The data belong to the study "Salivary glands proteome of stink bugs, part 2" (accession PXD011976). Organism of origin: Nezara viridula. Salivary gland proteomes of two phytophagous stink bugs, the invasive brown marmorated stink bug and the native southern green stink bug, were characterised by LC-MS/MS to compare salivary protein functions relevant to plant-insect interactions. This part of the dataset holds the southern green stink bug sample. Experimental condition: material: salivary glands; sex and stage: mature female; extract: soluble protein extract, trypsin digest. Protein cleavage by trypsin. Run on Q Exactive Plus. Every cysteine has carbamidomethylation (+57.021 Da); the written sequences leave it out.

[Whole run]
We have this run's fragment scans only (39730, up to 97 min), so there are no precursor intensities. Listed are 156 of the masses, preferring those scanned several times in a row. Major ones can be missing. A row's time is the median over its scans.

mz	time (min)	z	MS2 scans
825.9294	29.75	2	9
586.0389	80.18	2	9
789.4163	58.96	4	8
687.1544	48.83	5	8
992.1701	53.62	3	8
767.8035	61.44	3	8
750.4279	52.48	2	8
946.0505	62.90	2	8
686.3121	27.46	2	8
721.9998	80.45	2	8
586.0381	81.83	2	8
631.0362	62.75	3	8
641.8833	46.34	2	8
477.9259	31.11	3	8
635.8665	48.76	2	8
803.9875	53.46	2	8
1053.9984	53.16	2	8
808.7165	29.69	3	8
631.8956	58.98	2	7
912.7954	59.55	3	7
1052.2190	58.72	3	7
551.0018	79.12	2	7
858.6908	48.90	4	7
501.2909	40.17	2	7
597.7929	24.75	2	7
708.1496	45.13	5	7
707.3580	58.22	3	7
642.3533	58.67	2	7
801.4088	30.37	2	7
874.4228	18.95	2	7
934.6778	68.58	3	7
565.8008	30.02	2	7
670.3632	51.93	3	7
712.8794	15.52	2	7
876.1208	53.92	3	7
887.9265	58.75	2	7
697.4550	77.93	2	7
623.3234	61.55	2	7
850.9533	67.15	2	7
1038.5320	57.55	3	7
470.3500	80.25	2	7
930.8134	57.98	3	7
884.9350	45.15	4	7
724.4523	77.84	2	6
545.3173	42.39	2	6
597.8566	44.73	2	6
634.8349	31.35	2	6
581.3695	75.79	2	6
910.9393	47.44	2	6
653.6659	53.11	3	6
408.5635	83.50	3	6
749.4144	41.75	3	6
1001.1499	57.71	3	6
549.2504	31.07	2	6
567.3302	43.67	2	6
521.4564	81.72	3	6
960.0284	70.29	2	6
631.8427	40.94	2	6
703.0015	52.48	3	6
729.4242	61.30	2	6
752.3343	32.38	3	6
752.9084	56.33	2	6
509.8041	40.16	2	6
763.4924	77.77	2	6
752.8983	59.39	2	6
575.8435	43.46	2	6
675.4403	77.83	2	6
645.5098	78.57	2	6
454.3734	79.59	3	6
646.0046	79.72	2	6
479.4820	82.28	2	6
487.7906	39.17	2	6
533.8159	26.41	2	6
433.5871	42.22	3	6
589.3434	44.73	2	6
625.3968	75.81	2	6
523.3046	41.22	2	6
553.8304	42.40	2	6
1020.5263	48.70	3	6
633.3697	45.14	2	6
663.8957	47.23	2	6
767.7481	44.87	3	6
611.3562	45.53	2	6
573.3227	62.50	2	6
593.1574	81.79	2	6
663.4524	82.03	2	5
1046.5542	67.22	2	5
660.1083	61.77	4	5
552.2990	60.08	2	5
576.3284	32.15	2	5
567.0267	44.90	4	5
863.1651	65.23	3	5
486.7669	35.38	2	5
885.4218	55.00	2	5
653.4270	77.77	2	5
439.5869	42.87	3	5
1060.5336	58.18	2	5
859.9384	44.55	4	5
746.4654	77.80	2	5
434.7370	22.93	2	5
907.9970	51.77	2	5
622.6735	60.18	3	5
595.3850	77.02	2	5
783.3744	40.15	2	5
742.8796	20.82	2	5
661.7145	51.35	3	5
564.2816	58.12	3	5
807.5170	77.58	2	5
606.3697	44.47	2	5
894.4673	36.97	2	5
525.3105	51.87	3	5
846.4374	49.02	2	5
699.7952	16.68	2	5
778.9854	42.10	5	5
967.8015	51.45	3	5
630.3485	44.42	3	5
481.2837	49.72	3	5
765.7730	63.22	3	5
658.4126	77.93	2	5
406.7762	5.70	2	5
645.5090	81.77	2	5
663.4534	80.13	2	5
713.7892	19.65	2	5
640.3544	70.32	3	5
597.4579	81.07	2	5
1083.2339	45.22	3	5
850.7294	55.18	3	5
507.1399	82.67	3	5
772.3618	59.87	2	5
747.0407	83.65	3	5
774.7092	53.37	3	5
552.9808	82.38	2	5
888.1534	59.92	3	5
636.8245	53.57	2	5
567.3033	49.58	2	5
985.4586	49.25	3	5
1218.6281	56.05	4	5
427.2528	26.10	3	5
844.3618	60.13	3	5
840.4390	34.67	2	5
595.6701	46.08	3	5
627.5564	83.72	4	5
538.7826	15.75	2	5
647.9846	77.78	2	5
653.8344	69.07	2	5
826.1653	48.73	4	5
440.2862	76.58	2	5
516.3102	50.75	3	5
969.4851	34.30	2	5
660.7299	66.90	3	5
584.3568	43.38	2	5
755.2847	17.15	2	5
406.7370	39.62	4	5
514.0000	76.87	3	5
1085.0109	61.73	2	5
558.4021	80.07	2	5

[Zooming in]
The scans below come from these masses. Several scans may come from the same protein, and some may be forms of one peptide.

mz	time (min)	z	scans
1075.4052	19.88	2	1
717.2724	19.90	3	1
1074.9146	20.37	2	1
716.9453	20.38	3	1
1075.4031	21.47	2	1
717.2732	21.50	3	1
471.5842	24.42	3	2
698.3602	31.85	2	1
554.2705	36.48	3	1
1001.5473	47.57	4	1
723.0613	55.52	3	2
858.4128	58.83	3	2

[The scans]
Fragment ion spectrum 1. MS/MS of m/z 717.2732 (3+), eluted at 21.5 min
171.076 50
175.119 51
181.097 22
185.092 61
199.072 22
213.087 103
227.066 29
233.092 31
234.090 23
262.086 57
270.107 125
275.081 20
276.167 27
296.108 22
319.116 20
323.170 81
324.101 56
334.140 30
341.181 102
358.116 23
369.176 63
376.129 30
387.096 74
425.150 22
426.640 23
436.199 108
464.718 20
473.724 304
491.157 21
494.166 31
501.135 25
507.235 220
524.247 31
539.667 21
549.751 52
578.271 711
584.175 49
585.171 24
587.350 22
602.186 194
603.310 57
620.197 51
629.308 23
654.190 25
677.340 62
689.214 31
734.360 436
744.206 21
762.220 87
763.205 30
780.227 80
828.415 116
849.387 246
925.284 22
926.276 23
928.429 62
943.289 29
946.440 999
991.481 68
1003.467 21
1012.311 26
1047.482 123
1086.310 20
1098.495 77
Best match: EDCNTCYCTPN[+0.9840]GVAACTR 0.99
From: Pacifastin domain-containing protein (NEZAVI_LOCUS463, A0A9P0E112)
Peaks accounted for:
175.119 y1
185.092 internal PN[+0.9840]-CO
213.087 internal PN[+0.9840]
227.066 b2-H2O
234.090 internal TC-CO
262.086 internal TC
270.107 internal PN[+0.9840]G
275.081 internal CN
276.167 y2
296.108 internal CY-CO
324.101 internal CY
358.116 internal CNT-H2O
369.176 internal PN[+0.9840]GV
376.129 internal CNT
387.096 b3-H2O
425.150 internal TCY
436.199 y3
464.718 y9-H2O 2+
473.724 y9 2+
491.157 internal DCNT
501.135 b4-H2O
507.235 y4
524.247 y10 2+
578.271 y5
602.186 b5-H2O
620.197 b5
677.340 y6
734.360 y7
762.220 b6-H2O
763.205 b6-NH3
780.227 b6
849.387 y8
925.284 b7-H2O
928.429 y9-H2O
943.289 b7
946.440 y9
1047.482 y10

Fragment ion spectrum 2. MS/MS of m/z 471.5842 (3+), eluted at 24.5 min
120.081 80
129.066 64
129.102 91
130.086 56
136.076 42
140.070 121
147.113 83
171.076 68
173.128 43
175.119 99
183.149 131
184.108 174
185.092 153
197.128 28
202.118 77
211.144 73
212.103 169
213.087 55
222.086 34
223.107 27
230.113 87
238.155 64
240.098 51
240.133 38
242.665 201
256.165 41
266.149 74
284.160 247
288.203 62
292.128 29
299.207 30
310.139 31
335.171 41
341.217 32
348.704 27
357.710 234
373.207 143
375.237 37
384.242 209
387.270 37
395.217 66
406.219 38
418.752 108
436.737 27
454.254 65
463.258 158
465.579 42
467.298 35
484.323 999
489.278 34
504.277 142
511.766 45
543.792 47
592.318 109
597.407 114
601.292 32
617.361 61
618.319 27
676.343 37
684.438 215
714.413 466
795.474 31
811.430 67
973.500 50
Best match: QTPLSELRDPEK 0.99
From: Cytochrome b-c1 complex subunit Rieske, mitochondrial (NEZAVI_LOCUS2735, A0A9P0H3J4)
Peaks accounted for:
129.102 y1-H2O
130.086 y1-NH3
147.113 y1
202.118 a2
212.103 b2-H2O
213.087 b2-NH3
230.113 b2
310.139 b3-NH3
373.207 y3
395.217 y10 3+
454.254 b8-H2O 2+
463.258 b8 2+
465.579 p-H2O 3+
511.766 b9-H2O 2+
543.792 y9 2+
592.318 y10 2+
973.500 y8

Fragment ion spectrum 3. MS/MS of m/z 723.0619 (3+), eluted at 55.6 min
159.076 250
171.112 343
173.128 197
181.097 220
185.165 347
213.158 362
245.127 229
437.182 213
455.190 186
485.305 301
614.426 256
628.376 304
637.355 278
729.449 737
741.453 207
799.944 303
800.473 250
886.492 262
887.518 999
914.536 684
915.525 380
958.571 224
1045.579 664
Best match: VLVTQYVTSMSASADVLALAK 0.90
From: Cytochrome b-c1 complex subunit Rieske, mitochondrial (NEZAVI_LOCUS2735, A0A9P0H3J4)
Peaks accounted for:
159.076 internal SA
185.165 a2
213.158 b2
614.426 y6
729.449 y7
800.473 y8
886.492 b8-H2O
887.518 y9
958.571 y10
1045.579 y11

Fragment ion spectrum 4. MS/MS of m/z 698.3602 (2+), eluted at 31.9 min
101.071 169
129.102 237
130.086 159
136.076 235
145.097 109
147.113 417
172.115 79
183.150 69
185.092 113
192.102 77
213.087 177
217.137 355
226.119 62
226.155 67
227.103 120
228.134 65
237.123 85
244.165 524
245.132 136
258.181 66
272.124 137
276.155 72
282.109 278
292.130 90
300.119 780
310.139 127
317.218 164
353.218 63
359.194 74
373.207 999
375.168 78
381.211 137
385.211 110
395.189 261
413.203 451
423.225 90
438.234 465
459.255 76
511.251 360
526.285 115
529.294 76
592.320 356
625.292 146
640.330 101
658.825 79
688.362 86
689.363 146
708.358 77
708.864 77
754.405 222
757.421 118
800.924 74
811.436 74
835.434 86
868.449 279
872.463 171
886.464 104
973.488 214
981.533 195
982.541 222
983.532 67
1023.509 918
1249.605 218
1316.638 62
Against scan 2, this peptide measures about 17.02 Da lighter. Shared peaks include scan 2's y1, y3, y8 and y10 2+. Shifted by that mass: that scan's b2 to 213.087.
Best match: [-17.0265]-QTPLSELRDPEK 0.99
From: Cytochrome b-c1 complex subunit Rieske, mitochondrial (NEZAVI_LOCUS2735, A0A9P0H3J4)
Peaks accounted for:
101.071 Imm-Q
129.102 y1-H2O
130.086 y1-NH3
147.113 y1
185.092 a2
213.087 b2
276.155 y2
292.130 b3-H2O
310.139 b3
373.207 y3
423.225 b4
592.320 y10 2+
757.421 y6
868.449 y7-H2O
886.464 y7
973.488 y8
1023.509 b9
1249.605 b11

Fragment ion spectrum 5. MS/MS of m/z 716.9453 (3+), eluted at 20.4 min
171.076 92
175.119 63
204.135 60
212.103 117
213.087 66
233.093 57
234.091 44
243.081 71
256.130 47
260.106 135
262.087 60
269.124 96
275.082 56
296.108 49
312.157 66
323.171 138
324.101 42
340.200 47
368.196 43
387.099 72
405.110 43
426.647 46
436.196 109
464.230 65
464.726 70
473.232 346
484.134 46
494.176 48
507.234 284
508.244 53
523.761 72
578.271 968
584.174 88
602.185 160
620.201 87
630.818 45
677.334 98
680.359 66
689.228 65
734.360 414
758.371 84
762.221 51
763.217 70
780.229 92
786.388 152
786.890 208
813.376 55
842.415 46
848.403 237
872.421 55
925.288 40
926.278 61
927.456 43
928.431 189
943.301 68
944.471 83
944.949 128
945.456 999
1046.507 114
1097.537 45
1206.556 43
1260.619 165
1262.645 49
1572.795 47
Against scan 1, the neutral mass is about 0.98 Da lighter. Recurring here: scan 1's b6, b7, y1, y3, y4, y5, y6 and y7. Shifted by that mass, divided by the ion's charge: scan 1's y8 to 848.403, y9 to 945.456, y9 2+ to 473.232, y10 to 1046.507, y10 2+ to 523.761.
Best match: EDCNTCYCTPNGVAACTR 0.99
From: Pacifastin domain-containing protein (NEZAVI_LOCUS463, A0A9P0E112)
Peaks accounted for:
175.119 y1
212.103 internal PN
234.091 internal TC-CO
262.087 internal TC
269.124 internal PNG
275.082 internal CN
296.108 internal CY-CO
324.101 internal CY
368.196 internal PNGV
387.099 b3-H2O
405.110 b3
436.196 y3
464.230 y9-H2O 2+
473.232 y9 2+
484.134 internal CYC
507.234 y4
523.761 y10 2+
578.271 y5
602.185 b5-H2O
620.201 b5
677.334 y6
734.360 y7
762.221 b6-H2O
780.229 b6
848.403 y8
925.288 b7-H2O
927.456 y9-H2O
928.431 y9-NH3
943.301 b7
945.456 y9
1046.507 y10

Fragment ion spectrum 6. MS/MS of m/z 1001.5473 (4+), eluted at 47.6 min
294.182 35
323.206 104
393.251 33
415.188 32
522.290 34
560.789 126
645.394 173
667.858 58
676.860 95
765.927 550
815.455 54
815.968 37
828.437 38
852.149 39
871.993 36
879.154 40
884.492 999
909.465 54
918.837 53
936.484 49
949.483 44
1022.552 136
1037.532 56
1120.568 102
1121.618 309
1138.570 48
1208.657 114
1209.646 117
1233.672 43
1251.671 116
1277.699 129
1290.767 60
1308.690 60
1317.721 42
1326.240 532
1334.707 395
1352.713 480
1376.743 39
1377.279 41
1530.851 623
Best match: GASQAVATHLTTLTPPVVENSSVLVPPKPQVLSSYSLSK 0.90
From: Cytochrome b-c1 complex subunit Rieske, mitochondrial (NEZAVI_LOCUS2735, A0A9P0H3J4)
Peaks accounted for:
294.182 internal PPV
323.206 internal PPK
393.251 internal PPVV
415.188 b5
522.290 internal PPVVE
560.789 b12-H2O 2+
667.858 b14-H2O 2+
676.860 b14 2+
765.927 y14 2+
815.455 y15 2+
852.149 y24 3+
871.993 y16 2+
884.492 y25 3+
936.484 b10
1037.532 b11
1120.568 b12-H2O
1121.618 y21-NH3 2+
1138.570 b12
1208.657 y11
1233.672 b13-H2O
1251.671 b13
1277.699 y24 2+
1317.721 y25-NH3 2+
1326.240 y25 2+
1334.707 b14-H2O
1352.713 b14
1376.743 y26 2+
1530.851 y14

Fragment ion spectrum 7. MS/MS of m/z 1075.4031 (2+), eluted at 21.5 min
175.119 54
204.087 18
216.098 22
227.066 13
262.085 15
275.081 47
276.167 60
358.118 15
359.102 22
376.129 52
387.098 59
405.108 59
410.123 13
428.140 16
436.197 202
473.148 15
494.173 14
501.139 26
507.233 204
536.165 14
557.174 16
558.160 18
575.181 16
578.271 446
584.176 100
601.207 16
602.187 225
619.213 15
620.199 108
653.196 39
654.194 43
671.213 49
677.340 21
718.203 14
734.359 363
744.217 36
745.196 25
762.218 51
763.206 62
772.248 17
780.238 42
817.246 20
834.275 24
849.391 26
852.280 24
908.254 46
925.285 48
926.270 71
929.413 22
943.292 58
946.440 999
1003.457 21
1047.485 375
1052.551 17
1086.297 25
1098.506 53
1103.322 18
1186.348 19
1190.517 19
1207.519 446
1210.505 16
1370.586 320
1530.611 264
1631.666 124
Same neutral mass as scan 1, at another charge and at about the same time. Recurring here: that scan's y3, y4, y5, y6, y7, y8, y9 and y10.
Best match: EDCNTCYCTPN[+0.9840]GVAACTR 0.99
From: Pacifastin domain-containing protein (NEZAVI_LOCUS463, A0A9P0E112)
Peaks accounted for:
175.119 y1
216.098 internal NT
227.066 b2-H2O
262.085 internal TC
275.081 internal CN
276.167 y2
358.118 internal CNT-H2O
376.129 internal CNT
387.098 b3-H2O
405.108 b3
436.197 y3
501.139 b4-H2O
507.233 y4
578.271 y5
602.187 b5-H2O
620.199 b5
677.340 y6
734.359 y7
762.218 b6-H2O
763.206 b6-NH3
780.238 b6
849.391 y8
925.285 b7-H2O
926.270 b7-NH3
929.413 y9-NH3
943.292 b7
946.440 y9
1047.485 y10
1086.297 b8-NH3
1103.322 b8
1186.348 b9-H2O
1207.519 y11
1370.586 y12
1530.611 y13
1631.666 y14

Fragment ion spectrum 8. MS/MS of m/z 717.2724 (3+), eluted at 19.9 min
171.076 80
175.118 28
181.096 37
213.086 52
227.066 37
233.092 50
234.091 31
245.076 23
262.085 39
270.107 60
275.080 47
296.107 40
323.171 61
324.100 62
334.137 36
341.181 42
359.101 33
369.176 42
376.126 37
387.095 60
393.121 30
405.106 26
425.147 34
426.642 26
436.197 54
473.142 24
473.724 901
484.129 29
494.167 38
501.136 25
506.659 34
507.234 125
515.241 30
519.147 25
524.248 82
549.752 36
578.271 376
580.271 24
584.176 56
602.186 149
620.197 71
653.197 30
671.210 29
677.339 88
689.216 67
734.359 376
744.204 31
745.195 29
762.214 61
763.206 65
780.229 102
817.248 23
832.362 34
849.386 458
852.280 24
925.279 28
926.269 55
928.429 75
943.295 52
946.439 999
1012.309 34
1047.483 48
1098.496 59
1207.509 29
Same precursor as scan 1, but 2 min earlier. Shared peaks include that scan's y5, y6, y7, y8, y9, y9 2+, y10 and y10 2+.
Best match: EDCNTCYCTPN[+0.9840]GVAACTR 0.99
From: Pacifastin domain-containing protein (NEZAVI_LOCUS463, A0A9P0E112)
Peaks accounted for:
175.118 y1
213.086 internal PN[+0.9840]
227.066 b2-H2O
234.091 internal TC-CO
245.076 b2
262.085 internal TC
270.107 internal PN[+0.9840]G
275.080 internal CN
296.107 internal CY-CO
324.100 internal CY
369.176 internal PN[+0.9840]GV
376.126 internal CNT
387.095 b3-H2O
405.106 b3
425.147 internal TCY
436.197 y3
473.724 y9 2+
484.129 internal CYC
501.136 b4-H2O
507.234 y4
515.241 y10-H2O 2+
519.147 b4
524.248 y10 2+
578.271 y5
602.186 b5-H2O
620.197 b5
677.339 y6
734.359 y7
762.214 b6-H2O
763.206 b6-NH3
780.229 b6
832.362 y8-NH3
849.386 y8
925.279 b7-H2O
926.269 b7-NH3
928.429 y9-H2O
943.295 b7
946.439 y9
1047.483 y10
1207.509 y11

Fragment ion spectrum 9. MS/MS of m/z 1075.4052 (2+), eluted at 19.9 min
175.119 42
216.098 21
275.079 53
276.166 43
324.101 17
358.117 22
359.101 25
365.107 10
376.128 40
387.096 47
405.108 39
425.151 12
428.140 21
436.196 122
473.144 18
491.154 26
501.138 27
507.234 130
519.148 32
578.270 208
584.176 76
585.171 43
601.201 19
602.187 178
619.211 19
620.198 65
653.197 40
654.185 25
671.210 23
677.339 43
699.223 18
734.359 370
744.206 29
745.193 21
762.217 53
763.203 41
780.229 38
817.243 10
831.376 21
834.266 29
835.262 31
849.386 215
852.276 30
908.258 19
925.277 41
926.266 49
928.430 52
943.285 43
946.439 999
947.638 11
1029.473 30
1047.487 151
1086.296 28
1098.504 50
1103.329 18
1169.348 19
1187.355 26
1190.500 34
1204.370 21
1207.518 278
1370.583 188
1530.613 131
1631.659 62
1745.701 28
Same neutral mass as scan 8, in a different charge state and at about the same time. Recurring here: that scan's y4, y5, y6, y7, y8, y9, y10 and y11.
Best match: EDCNTCYCTPN[+0.9840]GVAACTR 0.99
From: Pacifastin domain-containing protein (NEZAVI_LOCUS463, A0A9P0E112)
Peaks accounted for:
175.119 y1
216.098 internal NT
275.079 internal CN
276.166 y2
324.101 internal CY
358.117 internal CNT-H2O
376.128 internal CNT
387.096 b3-H2O
405.108 b3
425.151 internal TCY
436.196 y3
491.154 a4
501.138 b4-H2O
507.234 y4
519.148 b4
578.270 y5
602.187 b5-H2O
620.198 b5
677.339 y6
734.359 y7
762.217 b6-H2O
763.203 b6-NH3
780.229 b6
831.376 y8-H2O
849.386 y8
925.277 b7-H2O
926.266 b7-NH3
928.430 y9-H2O
943.285 b7
946.439 y9
1029.473 y10-H2O
1047.487 y10
1086.296 b8-NH3
1103.329 b8
1190.500 y11-NH3
1204.370 b9
1207.518 y11
1370.583 y12
1530.613 y13
1631.659 y14
1745.701 y15

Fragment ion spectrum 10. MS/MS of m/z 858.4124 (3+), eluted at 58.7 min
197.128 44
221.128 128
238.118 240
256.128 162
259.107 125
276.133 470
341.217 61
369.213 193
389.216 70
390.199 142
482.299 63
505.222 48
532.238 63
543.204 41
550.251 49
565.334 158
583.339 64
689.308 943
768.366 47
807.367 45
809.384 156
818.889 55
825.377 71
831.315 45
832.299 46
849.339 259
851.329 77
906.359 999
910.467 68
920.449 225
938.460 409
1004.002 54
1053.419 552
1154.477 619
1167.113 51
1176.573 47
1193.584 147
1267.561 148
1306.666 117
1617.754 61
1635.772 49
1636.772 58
Best match: no confident match

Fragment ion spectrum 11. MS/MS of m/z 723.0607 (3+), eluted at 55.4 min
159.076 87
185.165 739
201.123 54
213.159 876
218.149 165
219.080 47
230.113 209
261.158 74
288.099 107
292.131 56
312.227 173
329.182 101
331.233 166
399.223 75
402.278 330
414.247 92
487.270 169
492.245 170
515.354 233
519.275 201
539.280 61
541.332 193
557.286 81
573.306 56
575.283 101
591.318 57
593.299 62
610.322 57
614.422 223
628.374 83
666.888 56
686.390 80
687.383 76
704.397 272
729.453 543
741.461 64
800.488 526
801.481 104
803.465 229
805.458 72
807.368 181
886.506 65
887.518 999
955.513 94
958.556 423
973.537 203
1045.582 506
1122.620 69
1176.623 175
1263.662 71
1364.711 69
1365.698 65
Same precursor as scan 3 and at about the same time. Shared peaks include scan 3's b2, y6, y7, y8, y9, y10 and y11.
Best match: VLVTQYVTSMSASADVLALAK 0.99
From: Cytochrome b-c1 complex subunit Rieske, mitochondrial (NEZAVI_LOCUS2735, A0A9P0H3J4)
Peaks accounted for:
159.076 internal SA
185.165 a2
201.123 y2-NH3
213.159 b2
218.149 y2
219.080 internal SM
230.113 internal TQ
292.131 internal QY
312.227 b3
329.182 internal VTQ
331.233 y3
399.223 internal ADVL
492.245 internal VTQY
515.354 y5
541.332 b5
614.422 y6
686.390 b6-H2O
704.397 b6
729.453 y7
800.488 y8
803.465 b7
886.506 b8-H2O
887.518 y9
958.556 y10
973.537 b9-H2O
1045.582 y11
1176.623 y12
1263.662 y13
1364.711 y14

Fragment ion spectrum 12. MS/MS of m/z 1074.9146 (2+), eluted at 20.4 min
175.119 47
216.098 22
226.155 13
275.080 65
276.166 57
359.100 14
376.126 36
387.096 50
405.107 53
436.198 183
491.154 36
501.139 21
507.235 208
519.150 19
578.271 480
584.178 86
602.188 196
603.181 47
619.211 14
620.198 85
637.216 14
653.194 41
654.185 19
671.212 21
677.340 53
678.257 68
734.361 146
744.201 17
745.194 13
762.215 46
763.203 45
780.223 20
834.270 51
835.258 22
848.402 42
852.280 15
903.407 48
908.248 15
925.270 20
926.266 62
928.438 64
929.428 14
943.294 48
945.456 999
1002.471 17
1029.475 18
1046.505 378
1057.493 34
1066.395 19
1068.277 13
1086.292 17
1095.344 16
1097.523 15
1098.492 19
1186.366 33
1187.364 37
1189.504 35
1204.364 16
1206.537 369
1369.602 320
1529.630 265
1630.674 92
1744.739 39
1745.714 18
The same neutral mass as scan 5, at another charge and at about the same time. Recurring here: that scan's y3, y4, y5, y6, y7, y8, y9 and y10.
Best match: EDCNTCYCTPNGVAACTR 0.99
From: Pacifastin domain-containing protein (NEZAVI_LOCUS463, A0A9P0E112)
Peaks accounted for:
175.119 y1
216.098 internal NT
275.080 internal CN
276.166 y2
376.126 internal CNT
387.096 b3-H2O
405.107 b3
436.198 y3
491.154 a4
501.139 b4-H2O
507.235 y4
519.150 b4
578.271 y5
602.188 b5-H2O
620.198 b5
677.340 y6
734.361 y7
762.215 b6-H2O
763.203 b6-NH3
780.223 b6
848.402 y8
926.266 b7-NH3
928.438 y9-NH3
943.294 b7
945.456 y9
1029.475 y10-NH3
1046.505 y10
1066.395 p-NH3 2+
1086.292 b8-NH3
1186.366 b9-H2O
1187.364 b9-H2O iso1
1189.504 y11-NH3
1204.364 b9
1206.537 y11
1369.602 y12
1529.630 y13
1630.674 y14

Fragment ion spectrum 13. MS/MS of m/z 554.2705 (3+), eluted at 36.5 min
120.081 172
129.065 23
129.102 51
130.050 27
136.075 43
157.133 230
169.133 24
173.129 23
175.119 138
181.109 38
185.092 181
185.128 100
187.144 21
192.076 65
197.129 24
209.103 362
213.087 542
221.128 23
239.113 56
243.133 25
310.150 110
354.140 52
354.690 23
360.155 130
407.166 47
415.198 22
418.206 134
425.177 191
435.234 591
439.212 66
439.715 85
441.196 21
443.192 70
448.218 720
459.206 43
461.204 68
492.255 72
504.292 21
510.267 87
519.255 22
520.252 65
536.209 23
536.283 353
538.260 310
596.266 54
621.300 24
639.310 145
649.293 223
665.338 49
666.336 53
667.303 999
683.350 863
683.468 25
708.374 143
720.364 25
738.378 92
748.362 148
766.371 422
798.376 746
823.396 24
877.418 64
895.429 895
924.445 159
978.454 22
Best match: AHTDLEVPDFTPYR 0.99
From: Cytochrome b-c1 complex subunit Rieske, mitochondrial (NEZAVI_LOCUS2735, A0A9P0H3J4)
Peaks accounted for:
120.081 Imm-F
136.075 Imm-Y
169.133 internal VP-CO
175.119 y1
181.109 a2
185.092 internal PD-CO
197.129 internal VP
209.103 b2
213.087 internal PD
239.113 internal HT
243.133 internal LE
310.150 b3
354.140 internal HTD
360.155 internal PDF
407.166 b4-H2O
418.206 y3-NH3
425.177 b4
435.234 y3
439.212 y7-H2O 2+
441.196 internal EVPD
448.218 y7 2+
459.206 internal TDLE
461.204 internal PDFT
510.267 a5
519.255 y4-NH3
520.252 b5-H2O
536.283 y4
538.260 b5
639.310 a6
649.293 b6-H2O
665.338 y5-H2O
667.303 b6
683.350 y5
738.378 a7
748.362 b7-H2O
766.371 b7
798.376 y6
877.418 y7-H2O
895.429 y7
978.454 b9

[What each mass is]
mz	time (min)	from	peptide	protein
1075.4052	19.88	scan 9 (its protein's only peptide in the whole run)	EDCNTCYCTPN[+0.9840]GVAACTR	Pacifastin domain-containing protein (A0A9P0E112) (rests on one peptide)
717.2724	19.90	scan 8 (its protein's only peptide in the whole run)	EDCNTCYCTPN[+0.9840]GVAACTR	Pacifastin domain-containing protein (A0A9P0E112) (rests on one peptide)
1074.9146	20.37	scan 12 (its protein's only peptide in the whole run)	EDCNTCYCTPNGVAACTR	Pacifastin domain-containing protein (A0A9P0E112) (rests on one peptide)
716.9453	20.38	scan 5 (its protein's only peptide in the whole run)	EDCNTCYCTPNGVAACTR	Pacifastin domain-containing protein (A0A9P0E112) (rests on one peptide)
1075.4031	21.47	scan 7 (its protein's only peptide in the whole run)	EDCNTCYCTPN[+0.9840]GVAACTR	Pacifastin domain-containing protein (A0A9P0E112) (rests on one peptide)
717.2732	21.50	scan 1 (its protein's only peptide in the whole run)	EDCNTCYCTPN[+0.9840]GVAACTR	Pacifastin domain-containing protein (A0A9P0E112) (rests on one peptide)
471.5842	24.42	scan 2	QTPLSELRDPEK	Cytochrome b-c1 complex subunit Rieske, mitochondrial (A0A9P0H3J4)
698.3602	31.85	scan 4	[-17.0265]-QTPLSELRDPEK	Cytochrome b-c1 complex subunit Rieske, mitochondrial (A0A9P0H3J4)
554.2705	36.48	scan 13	AHTDLEVPDFTPYR	Cytochrome b-c1 complex subunit Rieske, mitochondrial (A0A9P0H3J4)
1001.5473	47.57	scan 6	GASQAVATHLTTLTPPVVENSSVLVPPKPQVLSSYSLSK	Cytochrome b-c1 complex subunit Rieske, mitochondrial (A0A9P0H3J4)
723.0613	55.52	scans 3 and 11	VLVTQYVTSMSASADVLALAK	Cytochrome b-c1 complex subunit Rieske, mitochondrial (A0A9P0H3J4)
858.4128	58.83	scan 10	not assigned	-

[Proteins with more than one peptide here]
- Scans 2, 3, 4, 6, 11 and 13: 4 peptides of Cytochrome b-c1 complex subunit Rieske, mitochondrial (NEZAVI_LOCUS2735, A0A9P0H3J4). These scans cover residues 17-55, 77-90, 129-149 and 187-198 of its 272 residues.